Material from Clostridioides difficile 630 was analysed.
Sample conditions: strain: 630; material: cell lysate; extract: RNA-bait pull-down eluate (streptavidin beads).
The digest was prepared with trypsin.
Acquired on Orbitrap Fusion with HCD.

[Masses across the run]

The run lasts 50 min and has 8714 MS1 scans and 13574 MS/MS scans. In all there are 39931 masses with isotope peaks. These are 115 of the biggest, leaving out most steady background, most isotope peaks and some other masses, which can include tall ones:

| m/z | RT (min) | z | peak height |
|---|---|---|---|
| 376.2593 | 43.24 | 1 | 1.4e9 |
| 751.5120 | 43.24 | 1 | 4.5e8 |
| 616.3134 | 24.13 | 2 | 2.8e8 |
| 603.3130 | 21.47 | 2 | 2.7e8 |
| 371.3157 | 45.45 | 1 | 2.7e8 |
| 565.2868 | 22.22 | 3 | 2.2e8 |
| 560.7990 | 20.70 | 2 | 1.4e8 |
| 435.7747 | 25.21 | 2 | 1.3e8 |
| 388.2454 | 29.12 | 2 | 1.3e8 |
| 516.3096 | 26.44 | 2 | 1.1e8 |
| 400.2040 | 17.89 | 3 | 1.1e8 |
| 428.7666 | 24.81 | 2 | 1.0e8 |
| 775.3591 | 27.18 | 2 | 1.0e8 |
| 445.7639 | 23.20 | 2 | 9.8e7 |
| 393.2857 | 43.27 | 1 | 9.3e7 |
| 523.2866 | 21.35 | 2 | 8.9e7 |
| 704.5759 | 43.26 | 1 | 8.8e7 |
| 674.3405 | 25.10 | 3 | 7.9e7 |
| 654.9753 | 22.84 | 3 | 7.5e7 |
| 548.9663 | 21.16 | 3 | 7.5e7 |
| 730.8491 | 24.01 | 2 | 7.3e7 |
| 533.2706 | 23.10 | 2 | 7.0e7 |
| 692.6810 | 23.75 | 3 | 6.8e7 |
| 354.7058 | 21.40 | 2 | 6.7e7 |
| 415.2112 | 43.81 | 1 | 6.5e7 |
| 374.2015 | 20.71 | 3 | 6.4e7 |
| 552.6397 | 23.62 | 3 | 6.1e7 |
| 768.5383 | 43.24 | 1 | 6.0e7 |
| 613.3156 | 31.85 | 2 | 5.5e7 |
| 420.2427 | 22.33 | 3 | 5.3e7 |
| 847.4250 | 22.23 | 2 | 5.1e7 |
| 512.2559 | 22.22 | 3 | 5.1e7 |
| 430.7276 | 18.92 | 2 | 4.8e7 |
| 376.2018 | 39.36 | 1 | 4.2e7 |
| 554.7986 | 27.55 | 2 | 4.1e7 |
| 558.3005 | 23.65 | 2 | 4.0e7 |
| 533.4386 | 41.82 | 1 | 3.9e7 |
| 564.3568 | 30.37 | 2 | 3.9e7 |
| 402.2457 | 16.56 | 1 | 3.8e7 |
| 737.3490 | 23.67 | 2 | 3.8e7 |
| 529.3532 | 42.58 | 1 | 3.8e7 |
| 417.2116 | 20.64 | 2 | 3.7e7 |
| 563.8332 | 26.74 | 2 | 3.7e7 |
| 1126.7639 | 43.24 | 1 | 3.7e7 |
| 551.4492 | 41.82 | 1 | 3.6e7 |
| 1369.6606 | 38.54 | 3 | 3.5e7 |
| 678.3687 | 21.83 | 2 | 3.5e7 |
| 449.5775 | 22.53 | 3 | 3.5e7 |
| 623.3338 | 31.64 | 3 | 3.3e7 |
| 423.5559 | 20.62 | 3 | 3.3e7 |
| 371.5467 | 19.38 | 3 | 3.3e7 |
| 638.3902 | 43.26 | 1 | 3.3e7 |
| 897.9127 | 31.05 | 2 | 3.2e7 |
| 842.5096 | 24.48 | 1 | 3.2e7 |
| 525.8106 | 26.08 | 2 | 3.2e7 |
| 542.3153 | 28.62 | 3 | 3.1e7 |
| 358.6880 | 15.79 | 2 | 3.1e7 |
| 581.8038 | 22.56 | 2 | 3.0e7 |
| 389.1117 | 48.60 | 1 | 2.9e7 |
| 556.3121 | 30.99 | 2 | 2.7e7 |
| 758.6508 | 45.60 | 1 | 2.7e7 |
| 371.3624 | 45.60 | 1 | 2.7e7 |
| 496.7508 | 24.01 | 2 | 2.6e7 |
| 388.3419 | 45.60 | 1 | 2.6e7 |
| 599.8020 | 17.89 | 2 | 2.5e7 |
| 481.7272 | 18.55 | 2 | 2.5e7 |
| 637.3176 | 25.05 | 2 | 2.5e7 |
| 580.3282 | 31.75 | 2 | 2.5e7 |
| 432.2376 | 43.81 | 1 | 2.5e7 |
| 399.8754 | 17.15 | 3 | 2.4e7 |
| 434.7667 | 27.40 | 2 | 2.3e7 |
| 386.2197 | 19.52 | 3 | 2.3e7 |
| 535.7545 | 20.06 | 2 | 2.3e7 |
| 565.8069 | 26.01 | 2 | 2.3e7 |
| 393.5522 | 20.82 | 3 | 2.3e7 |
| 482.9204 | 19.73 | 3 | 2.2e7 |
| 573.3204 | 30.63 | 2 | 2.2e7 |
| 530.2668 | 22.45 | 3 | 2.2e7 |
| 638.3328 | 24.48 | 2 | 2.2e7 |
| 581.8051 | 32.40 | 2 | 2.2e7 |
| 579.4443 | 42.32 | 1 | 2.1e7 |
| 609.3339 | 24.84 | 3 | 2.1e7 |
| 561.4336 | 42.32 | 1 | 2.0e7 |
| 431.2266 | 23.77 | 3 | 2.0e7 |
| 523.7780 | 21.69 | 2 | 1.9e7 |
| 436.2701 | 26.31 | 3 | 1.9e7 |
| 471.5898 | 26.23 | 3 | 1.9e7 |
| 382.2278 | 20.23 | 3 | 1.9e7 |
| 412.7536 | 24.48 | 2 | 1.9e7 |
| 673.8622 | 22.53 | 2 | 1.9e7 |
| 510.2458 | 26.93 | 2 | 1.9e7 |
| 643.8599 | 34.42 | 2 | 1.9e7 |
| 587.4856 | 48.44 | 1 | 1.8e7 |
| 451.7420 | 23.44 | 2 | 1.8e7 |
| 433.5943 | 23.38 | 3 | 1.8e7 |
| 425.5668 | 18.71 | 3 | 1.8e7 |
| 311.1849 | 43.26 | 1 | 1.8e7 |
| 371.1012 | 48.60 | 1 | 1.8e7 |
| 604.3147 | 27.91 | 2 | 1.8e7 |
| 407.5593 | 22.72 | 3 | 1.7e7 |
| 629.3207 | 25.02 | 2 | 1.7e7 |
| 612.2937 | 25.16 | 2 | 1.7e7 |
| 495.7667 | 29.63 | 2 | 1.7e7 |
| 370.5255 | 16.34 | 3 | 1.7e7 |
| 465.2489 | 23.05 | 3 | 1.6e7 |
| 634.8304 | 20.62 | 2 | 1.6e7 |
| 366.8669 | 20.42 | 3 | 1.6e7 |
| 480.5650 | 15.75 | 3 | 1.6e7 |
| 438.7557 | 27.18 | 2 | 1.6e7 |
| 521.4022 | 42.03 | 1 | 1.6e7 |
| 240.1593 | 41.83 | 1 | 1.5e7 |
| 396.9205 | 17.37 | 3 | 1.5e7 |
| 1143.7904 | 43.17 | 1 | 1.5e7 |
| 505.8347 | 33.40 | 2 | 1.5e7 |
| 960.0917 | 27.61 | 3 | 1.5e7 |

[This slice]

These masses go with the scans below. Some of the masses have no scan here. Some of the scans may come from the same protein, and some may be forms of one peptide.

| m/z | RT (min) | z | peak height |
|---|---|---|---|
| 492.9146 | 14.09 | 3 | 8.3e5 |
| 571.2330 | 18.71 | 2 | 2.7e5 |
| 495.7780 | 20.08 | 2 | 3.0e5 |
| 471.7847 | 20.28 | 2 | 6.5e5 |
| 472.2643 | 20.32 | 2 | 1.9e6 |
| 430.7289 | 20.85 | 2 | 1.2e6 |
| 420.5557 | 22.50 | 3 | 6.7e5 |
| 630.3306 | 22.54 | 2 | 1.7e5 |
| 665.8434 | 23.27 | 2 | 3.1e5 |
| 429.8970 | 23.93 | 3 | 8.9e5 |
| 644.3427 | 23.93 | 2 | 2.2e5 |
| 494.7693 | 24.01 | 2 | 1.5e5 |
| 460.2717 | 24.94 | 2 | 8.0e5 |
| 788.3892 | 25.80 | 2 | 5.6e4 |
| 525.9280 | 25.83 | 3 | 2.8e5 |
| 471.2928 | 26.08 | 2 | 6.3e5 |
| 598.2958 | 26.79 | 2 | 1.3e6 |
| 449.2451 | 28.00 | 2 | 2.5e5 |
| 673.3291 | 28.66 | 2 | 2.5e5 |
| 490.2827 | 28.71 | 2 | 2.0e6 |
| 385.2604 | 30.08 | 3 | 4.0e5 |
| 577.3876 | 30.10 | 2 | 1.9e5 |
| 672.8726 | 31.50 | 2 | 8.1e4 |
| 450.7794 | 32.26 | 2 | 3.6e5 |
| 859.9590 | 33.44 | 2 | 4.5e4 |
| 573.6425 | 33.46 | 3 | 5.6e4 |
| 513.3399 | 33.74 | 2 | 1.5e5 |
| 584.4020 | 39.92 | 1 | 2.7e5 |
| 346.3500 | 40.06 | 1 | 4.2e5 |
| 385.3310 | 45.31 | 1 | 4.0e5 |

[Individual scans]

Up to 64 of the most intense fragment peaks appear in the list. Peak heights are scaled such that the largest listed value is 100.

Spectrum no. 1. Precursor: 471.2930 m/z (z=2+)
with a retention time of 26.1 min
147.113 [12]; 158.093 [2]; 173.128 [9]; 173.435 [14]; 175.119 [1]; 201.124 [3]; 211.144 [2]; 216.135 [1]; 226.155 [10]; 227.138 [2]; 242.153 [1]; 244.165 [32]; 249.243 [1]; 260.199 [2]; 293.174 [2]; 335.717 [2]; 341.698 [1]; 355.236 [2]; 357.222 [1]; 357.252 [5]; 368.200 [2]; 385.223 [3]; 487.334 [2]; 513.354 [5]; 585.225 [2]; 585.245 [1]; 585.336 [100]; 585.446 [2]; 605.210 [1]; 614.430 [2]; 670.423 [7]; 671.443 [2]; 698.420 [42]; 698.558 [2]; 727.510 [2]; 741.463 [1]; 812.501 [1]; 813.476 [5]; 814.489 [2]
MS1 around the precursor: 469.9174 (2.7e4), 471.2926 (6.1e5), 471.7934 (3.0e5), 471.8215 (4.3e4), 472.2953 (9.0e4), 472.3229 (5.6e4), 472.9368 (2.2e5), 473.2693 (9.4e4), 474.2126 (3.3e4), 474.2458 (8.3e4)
Assignment: SIRLDLPK (98%)
What each peak is:
  147.113 y1 +K
  244.165 y2 +P
  357.252 y3 +L
  741.463 y6 +RLD
  201.124 b2 +SI
  357.222 b3 +R
  585.336 b5 +LD
  293.174 b5++
  698.420 b6 +L
  226.155 y2-H2O
  227.138 y2-NH3
  173.128 a2
  670.423 a6
  211.144 internal LP
  385.223 internal RLD

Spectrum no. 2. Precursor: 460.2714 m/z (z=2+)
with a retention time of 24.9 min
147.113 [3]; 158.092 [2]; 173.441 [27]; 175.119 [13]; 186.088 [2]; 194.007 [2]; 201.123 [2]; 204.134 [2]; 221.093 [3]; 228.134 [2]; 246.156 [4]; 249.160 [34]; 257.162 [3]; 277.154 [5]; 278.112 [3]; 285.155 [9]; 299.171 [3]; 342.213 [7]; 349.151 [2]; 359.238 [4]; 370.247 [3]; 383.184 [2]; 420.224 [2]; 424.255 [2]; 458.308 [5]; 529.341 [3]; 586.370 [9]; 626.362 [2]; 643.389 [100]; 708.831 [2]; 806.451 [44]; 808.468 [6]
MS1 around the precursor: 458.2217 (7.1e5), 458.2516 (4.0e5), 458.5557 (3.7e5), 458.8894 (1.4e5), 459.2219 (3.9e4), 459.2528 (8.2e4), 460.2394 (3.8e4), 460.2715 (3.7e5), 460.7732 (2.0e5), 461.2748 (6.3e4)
Assignment: IYGGAVLAR (99%)
What each peak is:
  175.119 y1 +R
  246.156 y2 +A
  359.238 y3 +L
  458.308 y4 +V
  529.341 y5 +A
  586.370 y6 +G
  643.389 y7 +G
  806.451 y8 +Y
  277.154 b2 +IY
  158.092 y1-NH3
  342.213 y3-NH3
  626.362 y7-NH3
  249.160 a2
  186.088 internal GGA
  221.093 internal YG
  228.134 internal GAV
  278.112 internal YGG
  285.155 internal GGAV
  349.151 internal YGGA

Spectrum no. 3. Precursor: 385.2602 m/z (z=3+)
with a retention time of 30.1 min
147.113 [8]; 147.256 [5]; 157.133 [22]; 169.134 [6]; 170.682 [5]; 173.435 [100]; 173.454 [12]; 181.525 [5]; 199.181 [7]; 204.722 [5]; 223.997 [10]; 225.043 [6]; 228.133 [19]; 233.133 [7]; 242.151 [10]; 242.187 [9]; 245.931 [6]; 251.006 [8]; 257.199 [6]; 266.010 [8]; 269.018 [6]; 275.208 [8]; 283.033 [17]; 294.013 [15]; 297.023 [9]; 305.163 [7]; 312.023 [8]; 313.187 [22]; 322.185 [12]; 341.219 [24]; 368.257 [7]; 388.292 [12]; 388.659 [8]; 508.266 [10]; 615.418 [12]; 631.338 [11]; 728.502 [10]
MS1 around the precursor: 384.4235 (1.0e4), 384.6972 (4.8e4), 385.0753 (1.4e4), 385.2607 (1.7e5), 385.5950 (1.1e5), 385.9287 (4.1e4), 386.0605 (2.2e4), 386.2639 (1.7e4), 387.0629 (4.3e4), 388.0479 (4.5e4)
Assignment: IQAILNILKK (99%)
What each peak is:
  147.113 y1 +K
  275.208 y2 +K
  388.292 y3 +L
  615.418 y5 +NI
  728.502 y6 +L
  242.151 b2 +IQ
  313.187 b3 +A
  257.199 y2-H2O

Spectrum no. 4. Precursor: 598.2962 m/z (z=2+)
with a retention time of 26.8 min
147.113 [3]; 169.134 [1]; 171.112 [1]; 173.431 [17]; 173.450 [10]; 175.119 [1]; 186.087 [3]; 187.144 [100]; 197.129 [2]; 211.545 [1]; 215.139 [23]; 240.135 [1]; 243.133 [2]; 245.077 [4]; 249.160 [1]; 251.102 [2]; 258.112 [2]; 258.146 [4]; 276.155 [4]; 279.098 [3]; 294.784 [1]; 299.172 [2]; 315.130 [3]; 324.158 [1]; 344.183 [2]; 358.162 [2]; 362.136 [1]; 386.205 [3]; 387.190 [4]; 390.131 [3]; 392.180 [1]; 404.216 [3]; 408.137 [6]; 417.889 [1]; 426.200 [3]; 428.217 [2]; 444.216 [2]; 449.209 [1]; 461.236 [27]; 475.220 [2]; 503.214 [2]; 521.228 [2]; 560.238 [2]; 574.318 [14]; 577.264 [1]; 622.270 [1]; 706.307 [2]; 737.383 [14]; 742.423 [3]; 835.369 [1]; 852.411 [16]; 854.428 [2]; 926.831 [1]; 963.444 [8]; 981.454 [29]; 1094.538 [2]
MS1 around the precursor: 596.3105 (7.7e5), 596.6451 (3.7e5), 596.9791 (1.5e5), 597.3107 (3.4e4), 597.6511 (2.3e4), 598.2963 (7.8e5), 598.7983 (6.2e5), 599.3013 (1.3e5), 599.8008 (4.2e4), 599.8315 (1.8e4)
Assignment: TLEDYLGQEK (99%)
What each peak is:
  147.113 y1 +K
  276.155 y2 +E
  404.216 y3 +Q
  461.236 y4 +G
  574.318 y5 +L
  737.383 y6 +Y
  852.411 y7 +D
  981.454 y8 +E
  1094.538 y9 +L
  215.139 b2 +TL
  344.183 b3 +E
  622.270 b5 +DY
  258.146 y2-H2O
  386.205 y3-H2O
  387.190 y3-NH3
  963.444 y8-H2O
  197.129 b2-H2O
  187.144 a2
  171.112 internal LG
  186.087 internal GQ
  243.133 internal LE
  245.077 internal ED
  251.102 internal DY-CO
  279.098 internal DY
  299.172 internal LGQ
  315.130 internal GQE
  358.162 internal LED
  390.131 internal EDY-H2O
  392.180 internal DYL
  408.137 internal EDY
  428.217 internal LGQE
  521.228 internal LEDY

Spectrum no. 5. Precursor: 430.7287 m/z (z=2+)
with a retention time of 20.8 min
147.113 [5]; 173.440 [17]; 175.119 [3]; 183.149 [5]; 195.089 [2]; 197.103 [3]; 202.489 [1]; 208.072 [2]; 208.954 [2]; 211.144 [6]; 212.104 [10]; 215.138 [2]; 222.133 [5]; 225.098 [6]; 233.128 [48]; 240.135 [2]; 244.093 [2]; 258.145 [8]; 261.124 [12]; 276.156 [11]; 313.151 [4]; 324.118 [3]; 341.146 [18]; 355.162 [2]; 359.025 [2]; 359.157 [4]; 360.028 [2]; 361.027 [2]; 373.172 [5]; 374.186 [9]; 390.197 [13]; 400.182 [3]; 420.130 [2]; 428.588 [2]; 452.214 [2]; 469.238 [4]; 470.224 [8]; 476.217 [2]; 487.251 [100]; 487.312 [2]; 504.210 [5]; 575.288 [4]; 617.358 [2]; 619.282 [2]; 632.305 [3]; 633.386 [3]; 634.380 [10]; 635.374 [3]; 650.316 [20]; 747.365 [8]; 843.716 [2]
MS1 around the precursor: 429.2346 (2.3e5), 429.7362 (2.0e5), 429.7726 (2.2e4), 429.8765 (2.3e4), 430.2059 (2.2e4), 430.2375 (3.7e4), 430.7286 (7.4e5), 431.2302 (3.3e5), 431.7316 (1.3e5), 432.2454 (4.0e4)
Assignment: IPYPNEK (99%)
What each peak is:
  147.113 y1 +K
  276.156 y2 +E
  390.197 y3 +N
  487.251 y4 +P
  650.316 y5 +Y
  747.365 y6 +P
  374.186 y6++
  211.144 b2 +IP
  258.145 y2-H2O
  373.172 y3-NH3
  469.238 y4-H2O
  470.224 y4-NH3
  632.305 y5-H2O
  183.149 a2
  212.104 internal PN
  233.128 internal PY-CO
  244.093 internal NE
  261.124 internal PY
  341.146 internal PNE
  504.210 internal YPNE

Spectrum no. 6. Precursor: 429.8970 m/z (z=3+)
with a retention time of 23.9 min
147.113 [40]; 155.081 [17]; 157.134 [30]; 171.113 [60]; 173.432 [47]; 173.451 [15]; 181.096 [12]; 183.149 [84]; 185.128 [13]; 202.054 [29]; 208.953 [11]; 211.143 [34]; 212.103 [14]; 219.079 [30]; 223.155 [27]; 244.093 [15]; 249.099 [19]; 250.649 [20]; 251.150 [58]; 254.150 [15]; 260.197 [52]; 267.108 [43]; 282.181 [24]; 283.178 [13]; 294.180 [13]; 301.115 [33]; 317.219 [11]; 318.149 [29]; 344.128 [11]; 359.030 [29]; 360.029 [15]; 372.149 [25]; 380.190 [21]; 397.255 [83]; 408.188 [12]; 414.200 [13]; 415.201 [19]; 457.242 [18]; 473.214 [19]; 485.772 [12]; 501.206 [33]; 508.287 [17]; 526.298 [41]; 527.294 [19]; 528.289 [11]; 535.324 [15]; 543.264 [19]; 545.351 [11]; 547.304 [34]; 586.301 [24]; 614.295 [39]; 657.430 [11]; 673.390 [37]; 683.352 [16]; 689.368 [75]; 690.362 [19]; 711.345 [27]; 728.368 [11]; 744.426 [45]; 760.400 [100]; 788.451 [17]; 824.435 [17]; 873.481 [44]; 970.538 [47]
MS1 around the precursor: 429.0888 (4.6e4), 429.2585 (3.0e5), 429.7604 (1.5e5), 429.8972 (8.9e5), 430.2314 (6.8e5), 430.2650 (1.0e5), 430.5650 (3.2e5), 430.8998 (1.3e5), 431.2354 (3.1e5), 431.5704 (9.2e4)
Assignment: VAM(+15.99)PLAYEHLK (99%)
What each peak is:
  147.113 y1 +K
  260.197 y2 +L
  397.255 y3 +H
  526.298 y4 +E
  689.368 y5 +Y
  760.400 y6 +A
  873.481 y7 +L
  970.538 y8 +P
  485.772 y8++
  171.113 b2 +VA
  318.149 b3 +M(+15.99)
  415.201 b4 +P
  528.289 b5 +L
  508.287 y4-H2O
  586.301 y10-NH3++
  254.150 b3-CH4SO
  535.324 b6-CH4SO
  282.181 internal PLA
  380.190 internal EHL
  501.206 internal AYEH
  711.345 internal PLAYEH

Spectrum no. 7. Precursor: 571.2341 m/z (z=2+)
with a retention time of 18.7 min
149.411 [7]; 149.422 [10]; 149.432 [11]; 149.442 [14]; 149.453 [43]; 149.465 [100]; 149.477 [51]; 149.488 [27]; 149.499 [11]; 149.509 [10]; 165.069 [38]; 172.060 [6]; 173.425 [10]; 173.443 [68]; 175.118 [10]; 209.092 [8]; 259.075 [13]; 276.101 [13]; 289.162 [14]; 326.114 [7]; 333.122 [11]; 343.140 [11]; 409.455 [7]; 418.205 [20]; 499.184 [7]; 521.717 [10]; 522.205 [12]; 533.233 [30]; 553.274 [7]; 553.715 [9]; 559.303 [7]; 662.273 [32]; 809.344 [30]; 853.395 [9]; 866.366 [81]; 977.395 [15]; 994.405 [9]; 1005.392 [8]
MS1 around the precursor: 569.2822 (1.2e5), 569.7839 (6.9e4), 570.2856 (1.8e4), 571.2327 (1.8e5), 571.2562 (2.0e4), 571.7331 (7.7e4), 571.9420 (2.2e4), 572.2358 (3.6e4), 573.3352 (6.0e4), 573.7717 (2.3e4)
Assignment: M(+15.99)QGFEDENR (99%)
What each peak is:
  175.118 y1 +R
  289.162 y2 +N
  418.205 y3 +E
  533.233 y4 +D
  662.273 y5 +E
  809.344 y6 +F
  866.366 y7 +G
  276.101 b2 +M(+15.99)Q
  333.122 b3 +G
  977.395 y8-NH3
  259.075 b2-NH3

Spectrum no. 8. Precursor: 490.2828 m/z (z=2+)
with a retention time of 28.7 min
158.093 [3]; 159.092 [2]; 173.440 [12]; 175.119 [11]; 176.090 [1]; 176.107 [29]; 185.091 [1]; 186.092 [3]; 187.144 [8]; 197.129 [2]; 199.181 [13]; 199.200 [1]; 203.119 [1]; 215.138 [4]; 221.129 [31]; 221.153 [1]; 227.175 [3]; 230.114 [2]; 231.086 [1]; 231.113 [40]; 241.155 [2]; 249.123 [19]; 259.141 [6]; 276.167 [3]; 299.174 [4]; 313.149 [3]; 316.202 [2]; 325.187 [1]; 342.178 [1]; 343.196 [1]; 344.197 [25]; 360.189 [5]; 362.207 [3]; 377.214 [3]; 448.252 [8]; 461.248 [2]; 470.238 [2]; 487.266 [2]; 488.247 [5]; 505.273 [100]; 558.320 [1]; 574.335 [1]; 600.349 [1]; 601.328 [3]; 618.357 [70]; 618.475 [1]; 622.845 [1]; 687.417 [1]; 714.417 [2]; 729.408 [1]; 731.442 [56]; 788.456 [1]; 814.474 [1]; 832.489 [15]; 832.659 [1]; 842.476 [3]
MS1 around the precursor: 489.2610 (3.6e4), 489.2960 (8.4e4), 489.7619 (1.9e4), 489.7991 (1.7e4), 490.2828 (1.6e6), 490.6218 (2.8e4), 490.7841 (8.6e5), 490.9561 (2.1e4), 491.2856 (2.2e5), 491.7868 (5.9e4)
Assignment: FTLIGATTR (99%)
What each peak is:
  175.119 y1 +R
  276.167 y2 +T
  377.214 y3 +T
  448.252 y4 +A
  505.273 y5 +G
  618.357 y6 +I
  731.442 y7 +L
  832.489 y8 +T
  249.123 b2 +FT
  362.207 b3 +L
  158.093 y1-NH3
  259.141 y2-NH3
  360.189 y3-NH3
  487.266 y5-H2O
  488.247 y5-NH3
  600.349 y6-H2O
  601.328 y6-NH3
  714.417 y7-NH3
  814.474 y8-H2O
  231.113 b2-H2O
  344.197 b3-H2O
  221.129 a2
  187.144 internal TL-CO
  197.129 internal TL-H2O
  199.181 internal LI-CO
  215.138 internal TL
  227.175 internal LI
  230.114 internal GAT
  343.196 internal IGAT

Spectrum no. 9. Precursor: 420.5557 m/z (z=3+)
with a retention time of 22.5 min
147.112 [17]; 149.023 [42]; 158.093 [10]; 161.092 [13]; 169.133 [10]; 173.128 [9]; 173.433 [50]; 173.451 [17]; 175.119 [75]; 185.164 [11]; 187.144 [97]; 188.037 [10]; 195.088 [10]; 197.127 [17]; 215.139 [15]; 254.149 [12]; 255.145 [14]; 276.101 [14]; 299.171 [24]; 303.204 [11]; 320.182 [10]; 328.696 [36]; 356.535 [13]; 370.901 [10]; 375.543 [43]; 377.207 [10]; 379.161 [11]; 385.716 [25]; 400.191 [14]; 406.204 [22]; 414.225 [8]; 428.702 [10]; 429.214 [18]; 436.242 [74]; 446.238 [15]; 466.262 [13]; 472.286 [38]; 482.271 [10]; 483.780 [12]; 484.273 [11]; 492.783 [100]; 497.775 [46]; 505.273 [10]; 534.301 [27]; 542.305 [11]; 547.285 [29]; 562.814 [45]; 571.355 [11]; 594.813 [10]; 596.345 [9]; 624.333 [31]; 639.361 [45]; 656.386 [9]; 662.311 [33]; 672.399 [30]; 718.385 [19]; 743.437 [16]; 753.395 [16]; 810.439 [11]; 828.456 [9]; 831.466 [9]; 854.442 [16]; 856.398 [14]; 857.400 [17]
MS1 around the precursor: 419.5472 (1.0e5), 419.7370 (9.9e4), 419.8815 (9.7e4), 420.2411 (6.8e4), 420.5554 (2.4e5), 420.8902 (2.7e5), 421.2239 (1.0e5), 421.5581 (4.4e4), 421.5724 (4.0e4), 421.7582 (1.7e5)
Assignment: AGM(+15.99)LTNPLRDR (99%)
What each peak is:
  175.119 y1 +R
  656.386 y5
  328.696 y5++
  385.716 y6++ +N
  436.242 y7++ +T
  492.783 y8++ +L
  594.813 y10++ +GM(+15.99)
  276.101 b3 +AGM(+15.99)
  158.093 y1-NH3
  542.305 y4-NH3
  639.361 y5-NH3
  320.182 y5-NH3++
  753.395 y6-NH3
  377.207 y6-NH3++
  854.442 y7-NH3
  483.780 y8-H2O++
  484.273 y8-NH3++
  562.814 y10-CH4SO++
  482.271 internal PLRD
Likely interfering peptide: LADKLGGVVGSSR [z=3] - y4 406.204, y5 505.273, y8 718.385, y9 831.466

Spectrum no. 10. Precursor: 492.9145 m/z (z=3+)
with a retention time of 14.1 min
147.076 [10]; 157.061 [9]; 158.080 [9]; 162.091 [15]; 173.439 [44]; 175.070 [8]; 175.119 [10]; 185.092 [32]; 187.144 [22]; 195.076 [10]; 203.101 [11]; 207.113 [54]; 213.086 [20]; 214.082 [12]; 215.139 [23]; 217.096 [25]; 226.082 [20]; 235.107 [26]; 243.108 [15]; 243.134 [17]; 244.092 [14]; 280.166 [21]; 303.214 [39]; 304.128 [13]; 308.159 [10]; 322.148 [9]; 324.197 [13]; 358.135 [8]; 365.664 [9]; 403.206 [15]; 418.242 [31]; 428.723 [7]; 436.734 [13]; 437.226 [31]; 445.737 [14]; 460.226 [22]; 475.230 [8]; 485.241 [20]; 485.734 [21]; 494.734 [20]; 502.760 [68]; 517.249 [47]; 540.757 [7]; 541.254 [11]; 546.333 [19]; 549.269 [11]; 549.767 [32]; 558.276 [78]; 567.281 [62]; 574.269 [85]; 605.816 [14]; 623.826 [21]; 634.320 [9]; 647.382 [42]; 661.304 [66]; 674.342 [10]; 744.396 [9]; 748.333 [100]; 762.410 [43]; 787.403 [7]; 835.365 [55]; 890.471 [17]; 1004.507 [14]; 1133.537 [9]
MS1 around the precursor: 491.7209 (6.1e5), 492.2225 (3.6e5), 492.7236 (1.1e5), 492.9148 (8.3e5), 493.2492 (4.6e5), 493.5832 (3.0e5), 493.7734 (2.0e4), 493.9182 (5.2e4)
Assignment: ETLENQDTKDRK (99%)
What each peak is:
  303.214 y2 +RK
  418.242 y3 +D
  546.333 y4 +K
  647.382 y5 +T
  324.197 y5++
  762.410 y6 +D
  890.471 y7 +Q
  445.737 y7++
  1004.507 y8 +N
  502.760 y8++
  1133.537 y9 +E
  567.281 y9++
  623.826 y10++ +L
  674.342 y11++ +T
  744.396 y6-H2O
  436.734 y7-H2O++
  437.226 y7-NH3++
  558.276 y9-H2O++
  213.086 b2-H2O
  203.101 a2
  358.135 internal NQD
Likely interfering peptide: FSSSGGGGGGGR [z=2] - y1 175.119, b2 235.107, y5 403.206, y6 460.226, y7 517.249, y8 574.269, y9 661.304, y10 748.333, y11 835.365

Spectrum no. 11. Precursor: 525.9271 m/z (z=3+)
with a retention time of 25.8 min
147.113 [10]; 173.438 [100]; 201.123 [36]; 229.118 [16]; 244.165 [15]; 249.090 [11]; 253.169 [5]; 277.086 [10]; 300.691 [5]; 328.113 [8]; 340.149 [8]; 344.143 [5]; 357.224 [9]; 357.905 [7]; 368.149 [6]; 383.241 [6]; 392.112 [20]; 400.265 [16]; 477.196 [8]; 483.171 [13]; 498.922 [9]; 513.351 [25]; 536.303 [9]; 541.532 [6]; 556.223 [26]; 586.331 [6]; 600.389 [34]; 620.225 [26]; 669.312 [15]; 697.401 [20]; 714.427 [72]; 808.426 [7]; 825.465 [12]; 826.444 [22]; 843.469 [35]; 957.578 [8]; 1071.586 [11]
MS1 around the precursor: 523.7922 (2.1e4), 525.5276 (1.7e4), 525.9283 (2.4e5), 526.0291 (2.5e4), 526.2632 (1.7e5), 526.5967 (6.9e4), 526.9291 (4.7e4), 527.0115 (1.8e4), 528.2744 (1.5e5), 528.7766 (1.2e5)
Assignment: M(+15.99)EDIDIENSLRPK (99%)
What each peak is:
  147.113 y1 +K
  244.165 y2 +P
  400.265 y3 +R
  513.351 y4 +L
  600.389 y5 +S
  300.691 y5++
  714.427 y6 +N
  843.469 y7 +E
  1071.586 y9 +DI
  277.086 b2 +M(+15.99)E
  392.112 b3 +D
  620.225 b5 +ID
  383.241 y3-NH3
  697.401 y6-NH3
  825.465 y7-H2O
  826.444 y7-NH3
  328.113 b3-CH4SO
  556.223 b5-CH4SO
  669.312 b6-CH4SO
  249.090 a2
  201.123 internal SL
  229.118 internal DI
  357.224 internal SLR

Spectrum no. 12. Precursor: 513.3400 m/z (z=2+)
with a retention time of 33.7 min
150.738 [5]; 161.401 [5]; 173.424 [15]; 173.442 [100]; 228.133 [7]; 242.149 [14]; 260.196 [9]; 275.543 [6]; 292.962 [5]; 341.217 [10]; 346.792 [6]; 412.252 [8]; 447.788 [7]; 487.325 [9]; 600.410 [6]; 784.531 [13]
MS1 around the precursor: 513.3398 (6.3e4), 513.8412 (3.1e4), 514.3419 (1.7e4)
Compared with scan 3, this peptide measures about 128.09 Da lighter. Shared peaks include scan 3's b2. Moved by the same mass: that scan's y3 to 260.196 (y2 here), y5 to 487.325 (y4 here), y6 to 600.410 (y5 here).
Assignment: IQAILNILK (99%)
What each peak is:
  260.196 y2 +LK
  487.325 y4 +NI
  600.410 y5 +L
  784.531 y7 +AI
  242.149 b2 +IQ
  341.217 internal ILN

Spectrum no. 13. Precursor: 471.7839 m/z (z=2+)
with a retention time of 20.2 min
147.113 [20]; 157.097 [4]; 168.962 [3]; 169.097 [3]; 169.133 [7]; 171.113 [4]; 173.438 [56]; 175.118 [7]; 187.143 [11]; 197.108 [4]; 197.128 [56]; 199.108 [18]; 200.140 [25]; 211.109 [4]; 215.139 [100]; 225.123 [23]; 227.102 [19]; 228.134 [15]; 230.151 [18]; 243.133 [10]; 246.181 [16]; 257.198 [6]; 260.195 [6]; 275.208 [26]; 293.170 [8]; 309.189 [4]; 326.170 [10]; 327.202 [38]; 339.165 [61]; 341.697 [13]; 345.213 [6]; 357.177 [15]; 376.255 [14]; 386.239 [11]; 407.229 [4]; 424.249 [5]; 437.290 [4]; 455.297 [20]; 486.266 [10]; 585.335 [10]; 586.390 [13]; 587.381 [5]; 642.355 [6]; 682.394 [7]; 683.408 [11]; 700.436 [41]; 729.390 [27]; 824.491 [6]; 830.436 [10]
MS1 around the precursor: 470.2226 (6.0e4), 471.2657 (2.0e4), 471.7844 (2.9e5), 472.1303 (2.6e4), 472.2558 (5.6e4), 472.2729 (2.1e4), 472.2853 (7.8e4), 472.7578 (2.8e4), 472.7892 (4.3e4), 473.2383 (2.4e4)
Assignment: EINIPTKK (80%) or another sequence or form (20%)
What each peak is:
  147.113 y1 +K
  275.208 y2 +K
  376.255 y3 +T
  586.390 y5 +IP
  700.436 y6 +N
  243.133 b2 +EI
  357.177 b3 +N
  257.198 y2-H2O
  455.297 y4-H2O
  683.408 y6-NH3
  225.123 b2-H2O
  339.165 b3-H2O
  215.139 a2
  171.113 internal PT-CO
  199.108 internal PT
  200.140 internal IN-CO
  228.134 internal IN
  230.151 internal TK
  327.202 internal PTK
Likely interfering peptide: ITSGPAIER [z=2] - y1 175.118, y5 585.335, y6 642.355, y7 729.390, y8 830.436

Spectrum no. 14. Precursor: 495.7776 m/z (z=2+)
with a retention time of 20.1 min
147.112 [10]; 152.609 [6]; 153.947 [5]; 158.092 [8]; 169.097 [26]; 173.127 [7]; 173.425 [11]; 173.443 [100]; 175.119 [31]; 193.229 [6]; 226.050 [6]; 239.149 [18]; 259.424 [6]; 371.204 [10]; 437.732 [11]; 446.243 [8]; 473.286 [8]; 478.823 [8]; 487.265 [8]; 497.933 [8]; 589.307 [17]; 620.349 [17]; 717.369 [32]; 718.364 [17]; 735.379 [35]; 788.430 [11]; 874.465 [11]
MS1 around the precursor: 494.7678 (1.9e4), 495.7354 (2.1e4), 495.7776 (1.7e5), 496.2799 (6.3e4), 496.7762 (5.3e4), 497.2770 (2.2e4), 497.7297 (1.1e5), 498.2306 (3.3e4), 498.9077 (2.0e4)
Assignment: VRDFAQVR (99%)
What each peak is:
  175.119 y1 +R
  473.286 y4 +AQV
  620.349 y5 +F
  735.379 y6 +D
  446.243 y7++ +R
  371.204 b3 +VRD
  589.307 b5 +FA
  717.369 b6 +Q
  158.092 y1-NH3
  437.732 y7-NH3++
  239.149 b2-NH3
  487.265 precursor-NH3++

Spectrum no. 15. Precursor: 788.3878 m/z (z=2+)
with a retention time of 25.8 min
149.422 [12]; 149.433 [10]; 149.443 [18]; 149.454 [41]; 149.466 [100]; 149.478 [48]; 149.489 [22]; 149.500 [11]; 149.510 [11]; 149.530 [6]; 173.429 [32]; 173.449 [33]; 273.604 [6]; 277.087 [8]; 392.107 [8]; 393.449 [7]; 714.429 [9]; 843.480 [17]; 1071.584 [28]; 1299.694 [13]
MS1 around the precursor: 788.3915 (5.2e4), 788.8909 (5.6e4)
The same neutral mass as scan 11, at another charge and at about the same time. Shared peaks include scan 11's b2, y6, y7 and y9.
Assignment: M(+15.99)EDIDIENSLRPK (90%)
What each peak is:
  714.429 y6
  843.480 y7 +E
  1071.584 y9 +DI
  1299.694 y11 +DI
  277.087 b2 +M(+15.99)E

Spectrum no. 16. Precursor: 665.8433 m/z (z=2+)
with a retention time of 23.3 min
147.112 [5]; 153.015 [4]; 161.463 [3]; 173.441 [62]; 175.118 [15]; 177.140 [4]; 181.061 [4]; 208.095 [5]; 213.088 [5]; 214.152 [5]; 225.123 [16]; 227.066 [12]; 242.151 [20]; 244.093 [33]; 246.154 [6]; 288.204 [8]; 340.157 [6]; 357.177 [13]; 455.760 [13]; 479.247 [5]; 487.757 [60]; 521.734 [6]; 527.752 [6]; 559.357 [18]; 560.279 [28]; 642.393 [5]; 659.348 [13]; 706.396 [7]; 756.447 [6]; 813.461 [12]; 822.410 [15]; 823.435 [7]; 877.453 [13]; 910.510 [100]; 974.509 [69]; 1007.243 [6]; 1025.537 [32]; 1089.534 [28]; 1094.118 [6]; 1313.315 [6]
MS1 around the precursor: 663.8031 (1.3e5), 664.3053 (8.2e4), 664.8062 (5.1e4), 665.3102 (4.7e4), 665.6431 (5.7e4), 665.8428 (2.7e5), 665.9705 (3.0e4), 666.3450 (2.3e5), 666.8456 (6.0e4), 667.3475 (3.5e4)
Assignment: IQDPGNM(+15.99)GTIIR (99%)
What each peak is:
  175.118 y1 +R
  288.204 y2 +I
  559.357 y5 +GTI
  706.396 y6 +M(+15.99)
  877.453 y8 +GN
  974.509 y9 +P
  487.757 y9++
  1089.534 y10 +D
  242.151 b2 +IQ
  357.177 b3 +D
  642.393 y6-CH4SO
  813.461 y8-CH4SO
  910.510 y9-CH4SO
  455.760 y9-CH4SO++
  479.247 y9-NH3++
  1025.537 y10-CH4SO
  225.123 b2-NH3
  214.152 a2
  213.088 internal DP
  244.093 internal QD

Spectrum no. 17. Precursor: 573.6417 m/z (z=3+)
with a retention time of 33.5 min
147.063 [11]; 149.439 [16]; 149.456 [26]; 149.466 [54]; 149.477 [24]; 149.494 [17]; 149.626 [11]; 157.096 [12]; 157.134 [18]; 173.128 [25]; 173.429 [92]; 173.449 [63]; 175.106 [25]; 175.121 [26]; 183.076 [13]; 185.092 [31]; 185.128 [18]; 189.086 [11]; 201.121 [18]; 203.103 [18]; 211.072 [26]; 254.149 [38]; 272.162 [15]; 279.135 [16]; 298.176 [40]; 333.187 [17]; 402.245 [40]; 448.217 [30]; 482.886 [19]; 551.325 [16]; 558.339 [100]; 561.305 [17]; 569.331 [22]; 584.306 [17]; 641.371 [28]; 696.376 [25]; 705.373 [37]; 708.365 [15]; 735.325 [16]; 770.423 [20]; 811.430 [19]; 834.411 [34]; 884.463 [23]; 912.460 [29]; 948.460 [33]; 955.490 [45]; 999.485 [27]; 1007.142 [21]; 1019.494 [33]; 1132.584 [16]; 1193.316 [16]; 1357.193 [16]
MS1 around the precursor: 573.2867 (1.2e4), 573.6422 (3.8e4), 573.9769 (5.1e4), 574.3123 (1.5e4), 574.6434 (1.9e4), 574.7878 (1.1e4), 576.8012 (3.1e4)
Assignment: TTLASIIANEM(+15.99)GVNLR (99%)
What each peak is:
  175.121 y1 +R
  402.245 y3 +NL
  558.339 y5 +GV
  705.373 y6 +M(+15.99)
  834.411 y7 +E
  948.460 y8 +N
  1019.494 y9 +A
  1132.584 y10 +I
  203.103 b2 +TT
  641.371 y6-CH4SO
  770.423 y7-CH4SO
  884.463 y8-CH4SO
  185.092 b2-H2O
  298.176 b3-H2O
  569.331 b6-H2O
  175.106 a2
  254.149 internal LAS-H2O
  272.162 internal LAS

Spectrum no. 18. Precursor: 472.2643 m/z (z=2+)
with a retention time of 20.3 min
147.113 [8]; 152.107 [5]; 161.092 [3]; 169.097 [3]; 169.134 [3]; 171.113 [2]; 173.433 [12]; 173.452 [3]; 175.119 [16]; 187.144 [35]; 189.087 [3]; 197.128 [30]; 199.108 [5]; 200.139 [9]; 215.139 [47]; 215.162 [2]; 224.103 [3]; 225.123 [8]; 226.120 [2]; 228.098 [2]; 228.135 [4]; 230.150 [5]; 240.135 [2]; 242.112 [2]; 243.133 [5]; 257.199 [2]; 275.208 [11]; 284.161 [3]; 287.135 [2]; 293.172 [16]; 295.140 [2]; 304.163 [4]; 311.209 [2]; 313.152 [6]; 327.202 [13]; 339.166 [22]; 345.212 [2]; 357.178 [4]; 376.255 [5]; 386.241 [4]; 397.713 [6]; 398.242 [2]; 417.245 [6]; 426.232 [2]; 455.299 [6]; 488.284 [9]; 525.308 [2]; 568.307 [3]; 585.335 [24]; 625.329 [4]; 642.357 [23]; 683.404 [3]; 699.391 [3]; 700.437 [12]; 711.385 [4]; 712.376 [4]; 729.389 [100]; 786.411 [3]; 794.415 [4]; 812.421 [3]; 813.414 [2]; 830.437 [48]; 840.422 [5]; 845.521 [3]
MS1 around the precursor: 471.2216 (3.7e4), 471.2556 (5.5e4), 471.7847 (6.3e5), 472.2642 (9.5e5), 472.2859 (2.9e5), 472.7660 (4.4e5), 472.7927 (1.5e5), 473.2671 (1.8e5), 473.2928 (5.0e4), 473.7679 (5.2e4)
Assignment: ITSGPAIER (99%)
What each peak is:
  175.119 y1 +R
  304.163 y2 +E
  417.245 y3 +I
  488.284 y4 +A
  585.335 y5 +P
  293.172 y5++
  642.357 y6 +G
  729.389 y7 +S
  830.437 y8 +T
  215.139 b2 +IT
  287.135 y2-NH3
  568.307 y5-NH3
  625.329 y6-NH3
  711.385 y7-H2O
  812.421 y8-H2O
  813.414 y8-NH3
  197.128 b2-H2O
  284.161 b3-H2O
  187.144 a2
  161.092 internal TS-CO
  169.097 internal PA
  189.087 internal TS
  224.103 internal SGP-H2O
  225.123 internal IE-H2O
  226.120 internal GPA
  242.112 internal SGP
  243.133 internal IE
  313.152 internal SGPA

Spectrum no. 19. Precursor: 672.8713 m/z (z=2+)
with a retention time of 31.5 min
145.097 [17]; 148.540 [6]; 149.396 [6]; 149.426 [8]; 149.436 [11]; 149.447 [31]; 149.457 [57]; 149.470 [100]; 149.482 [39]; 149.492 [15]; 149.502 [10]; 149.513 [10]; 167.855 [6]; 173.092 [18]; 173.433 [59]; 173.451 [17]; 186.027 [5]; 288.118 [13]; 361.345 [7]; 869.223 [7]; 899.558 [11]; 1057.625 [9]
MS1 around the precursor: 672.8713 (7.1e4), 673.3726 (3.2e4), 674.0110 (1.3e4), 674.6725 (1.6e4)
Assignment: TADSAGVDAIIALK (60%) or another sequence or form (40%)
What each peak is:
  899.558 y9
  1057.625 y11 +SA
  173.092 b2 +TA
  288.118 b3 +D
  145.097 a2

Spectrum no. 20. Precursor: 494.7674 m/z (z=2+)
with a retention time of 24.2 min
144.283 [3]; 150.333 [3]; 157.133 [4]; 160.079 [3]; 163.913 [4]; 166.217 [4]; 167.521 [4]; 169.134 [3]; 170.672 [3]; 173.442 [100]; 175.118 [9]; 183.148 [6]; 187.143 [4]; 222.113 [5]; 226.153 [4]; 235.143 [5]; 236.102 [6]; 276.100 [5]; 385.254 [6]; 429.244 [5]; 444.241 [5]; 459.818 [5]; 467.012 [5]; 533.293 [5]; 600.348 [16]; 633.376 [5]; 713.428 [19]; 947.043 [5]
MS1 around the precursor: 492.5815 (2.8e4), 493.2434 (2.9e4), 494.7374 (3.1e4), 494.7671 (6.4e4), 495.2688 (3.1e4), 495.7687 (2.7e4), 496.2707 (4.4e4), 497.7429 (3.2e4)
Relative to scan 9, the neutral mass is about 271.13 Da lighter. The peaks in common include scan 9's b3 and y1. Moved by the same mass: scan 9's y5 to 385.254 (y3 here).
Assignment: AGM(+15.99)LTNPLR (99%)
What each peak is:
  175.118 y1 +R
  385.254 y3 +PL
  600.348 y5 +TN
  713.428 y6 +L
  276.100 b3 +AGM(+15.99)

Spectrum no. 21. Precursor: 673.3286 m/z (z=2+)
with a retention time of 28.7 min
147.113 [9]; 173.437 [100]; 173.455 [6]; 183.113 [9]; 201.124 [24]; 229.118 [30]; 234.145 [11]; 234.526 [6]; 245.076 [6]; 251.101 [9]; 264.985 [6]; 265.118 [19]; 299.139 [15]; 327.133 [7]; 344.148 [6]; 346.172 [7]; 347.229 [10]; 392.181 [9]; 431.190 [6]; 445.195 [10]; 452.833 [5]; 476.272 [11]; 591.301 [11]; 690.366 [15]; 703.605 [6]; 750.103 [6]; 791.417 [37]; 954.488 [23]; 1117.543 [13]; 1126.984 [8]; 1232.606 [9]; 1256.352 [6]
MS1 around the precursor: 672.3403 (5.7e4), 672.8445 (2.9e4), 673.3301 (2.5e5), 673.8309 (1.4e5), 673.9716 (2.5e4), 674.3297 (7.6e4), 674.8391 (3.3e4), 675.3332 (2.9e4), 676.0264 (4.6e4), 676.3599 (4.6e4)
Assignment: LDYYTVDELSK (99%)
What each peak is:
  147.113 y1 +K
  234.145 y2 +S
  347.229 y3 +L
  476.272 y4 +E
  591.301 y5 +D
  690.366 y6 +V
  791.417 y7 +T
  954.488 y8 +Y
  1117.543 y9 +Y
  229.118 b2 +LD
  392.181 b3 +Y
  201.124 a2
  245.076 internal DE
  265.118 internal YT
  299.139 internal YY-CO
  327.133 internal YY
  344.148 internal VDE
  445.195 internal TVDE

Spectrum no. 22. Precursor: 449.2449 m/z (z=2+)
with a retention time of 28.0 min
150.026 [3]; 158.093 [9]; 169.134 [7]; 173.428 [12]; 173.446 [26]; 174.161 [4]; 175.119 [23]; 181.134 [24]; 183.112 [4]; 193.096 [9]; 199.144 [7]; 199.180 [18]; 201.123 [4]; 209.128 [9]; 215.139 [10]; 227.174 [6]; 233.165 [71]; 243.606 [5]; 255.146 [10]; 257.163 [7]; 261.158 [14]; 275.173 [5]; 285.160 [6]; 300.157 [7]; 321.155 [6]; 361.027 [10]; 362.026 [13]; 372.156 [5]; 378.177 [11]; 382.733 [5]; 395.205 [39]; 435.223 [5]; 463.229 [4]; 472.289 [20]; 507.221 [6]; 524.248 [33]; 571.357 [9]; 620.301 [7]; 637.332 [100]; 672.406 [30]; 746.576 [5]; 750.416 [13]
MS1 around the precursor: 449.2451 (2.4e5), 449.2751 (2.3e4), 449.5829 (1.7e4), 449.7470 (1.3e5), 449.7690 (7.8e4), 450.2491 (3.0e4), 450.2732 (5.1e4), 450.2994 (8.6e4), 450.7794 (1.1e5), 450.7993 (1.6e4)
Assignment: FIIEGYR (90%) or FLIEGYR (5%)
I/L variants: identical fragment masses.
What each peak is (first sequence):
  175.119 y1 +R
  395.205 y3 +GY
  524.248 y4 +E
  637.332 y5 +I
  750.416 y6 +I
  261.158 b2 +FI
  158.093 y1-NH3
  321.155 y2-NH3
  378.177 y3-NH3
  507.221 y4-NH3
  620.301 y5-NH3
  233.165 a2
  199.180 internal II-CO
  227.174 internal II
  300.157 internal IEG

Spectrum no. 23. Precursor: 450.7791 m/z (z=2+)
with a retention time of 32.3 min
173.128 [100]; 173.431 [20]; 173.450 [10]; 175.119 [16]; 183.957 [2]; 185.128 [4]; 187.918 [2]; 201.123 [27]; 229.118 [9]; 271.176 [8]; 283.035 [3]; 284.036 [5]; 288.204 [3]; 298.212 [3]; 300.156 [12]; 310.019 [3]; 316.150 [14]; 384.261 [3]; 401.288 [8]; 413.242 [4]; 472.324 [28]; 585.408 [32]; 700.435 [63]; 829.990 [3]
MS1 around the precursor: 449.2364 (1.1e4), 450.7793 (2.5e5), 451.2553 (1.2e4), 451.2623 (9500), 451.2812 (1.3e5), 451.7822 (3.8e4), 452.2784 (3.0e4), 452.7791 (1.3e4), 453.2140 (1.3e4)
Assignment: SLDIALLR (99%)
What each peak is:
  175.119 y1 +R
  288.204 y2 +L
  401.288 y3 +L
  472.324 y4 +A
  585.408 y5 +I
  700.435 y6 +D
  201.123 b2 +SL
  316.150 b3 +D
  271.176 y2-NH3
  384.261 y3-NH3
  173.128 a2
  185.128 internal IA
  229.118 internal LD
  298.212 internal IAL
  300.156 internal DIA
  413.242 internal LDIA

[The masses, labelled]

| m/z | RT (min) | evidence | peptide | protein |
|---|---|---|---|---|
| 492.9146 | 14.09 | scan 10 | ETLENQDTKDRK | Transcriptional regulator, DeoR family (Q185Q0) |
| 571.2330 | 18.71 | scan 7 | M(+15.99)QGFEDENR | ruvB |
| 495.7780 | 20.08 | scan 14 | VRDFAQVR | ruvB |
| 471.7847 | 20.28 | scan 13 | EINIPTKK (uncertain) | Transcriptional regulator, DeoR family (Q185Q0), if the peptide is right |
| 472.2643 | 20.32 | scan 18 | ITSGPAIER | ruvB |
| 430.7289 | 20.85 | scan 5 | IPYPNEK | ruvB |
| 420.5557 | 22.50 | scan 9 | AGM(+15.99)LTNPLRDR | ruvB |
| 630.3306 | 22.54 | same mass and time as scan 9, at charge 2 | AGM(+15.99)LTNPLRDR | ruvB |
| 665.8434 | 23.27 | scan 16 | IQDPGNM(+15.99)GTIIR | RNA methyltransferase (A0A9P3TZT3) |
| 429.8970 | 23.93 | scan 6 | VAM(+15.99)PLAYEHLK | ruvB |
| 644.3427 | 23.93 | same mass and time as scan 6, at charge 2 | VAM(+15.99)PLAYEHLK | ruvB |
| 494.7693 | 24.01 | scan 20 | AGM(+15.99)LTNPLR | ruvB |
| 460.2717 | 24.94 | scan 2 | IYGGAVLAR | Transcriptional regulator, DeoR family (Q185Q0) |
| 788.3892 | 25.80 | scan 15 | M(+15.99)EDIDIENSLRPK | ruvB |
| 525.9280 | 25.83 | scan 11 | M(+15.99)EDIDIENSLRPK | ruvB |
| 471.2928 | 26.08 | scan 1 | SIRLDLPK | ruvB |
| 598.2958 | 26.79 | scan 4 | TLEDYLGQEK | ruvB |
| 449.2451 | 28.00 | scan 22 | FIIEGYR | RNA methyltransferase (A0A9P3TZT3) |
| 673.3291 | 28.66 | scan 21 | LDYYTVDELSK | ruvB |
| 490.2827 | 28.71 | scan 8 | FTLIGATTR | ruvB |
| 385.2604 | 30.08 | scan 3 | IQAILNILKK | Transcriptional regulator, DeoR family (Q185Q0) |
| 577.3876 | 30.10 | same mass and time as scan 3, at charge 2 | IQAILNILKK | Transcriptional regulator, DeoR family (Q185Q0) |
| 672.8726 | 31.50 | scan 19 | TADSAGVDAIIALK (uncertain) | RNA methyltransferase (A0A9P3TZT3), if the peptide is right |
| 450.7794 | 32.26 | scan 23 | SLDIALLR | galE |
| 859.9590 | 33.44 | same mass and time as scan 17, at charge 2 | TTLASIIANEM(+15.99)GVNLR | ruvB |
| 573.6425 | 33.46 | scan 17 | TTLASIIANEM(+15.99)GVNLR | ruvB |
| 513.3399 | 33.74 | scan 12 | IQAILNILK | Transcriptional regulator, DeoR family (Q185Q0) |
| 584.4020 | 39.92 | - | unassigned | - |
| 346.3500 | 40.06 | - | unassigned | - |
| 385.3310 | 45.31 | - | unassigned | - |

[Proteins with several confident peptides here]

- Scans 1, 4, 5, 6, 7, 8, 9, 11, 14, 15, 17, 18, 20 and 21: 13 peptides of Holliday junction branch migration complex subunit RuvB (ruvB, Q183N8). These scans cover residues 1-9, 17-39, 72-96, 150-177, 184-194, 233-240 and 322-339 of its 339 residues.
- Scans 2, 3, 10 and 12: 4 peptides of Transcriptional regulator, DeoR family (CD630_21110, Q185Q0). These scans cover residues 7-16 and 52-72 of its 254 residues. Scan 13 may belong here too.
- Scans 16 and 22: 2 peptides of RNA methyltransferase (KRQ00_001538, A0A9P3TZT3). These scans cover residues 31-37 and 126-137 of its 265 residues. Scan 19 may belong here too.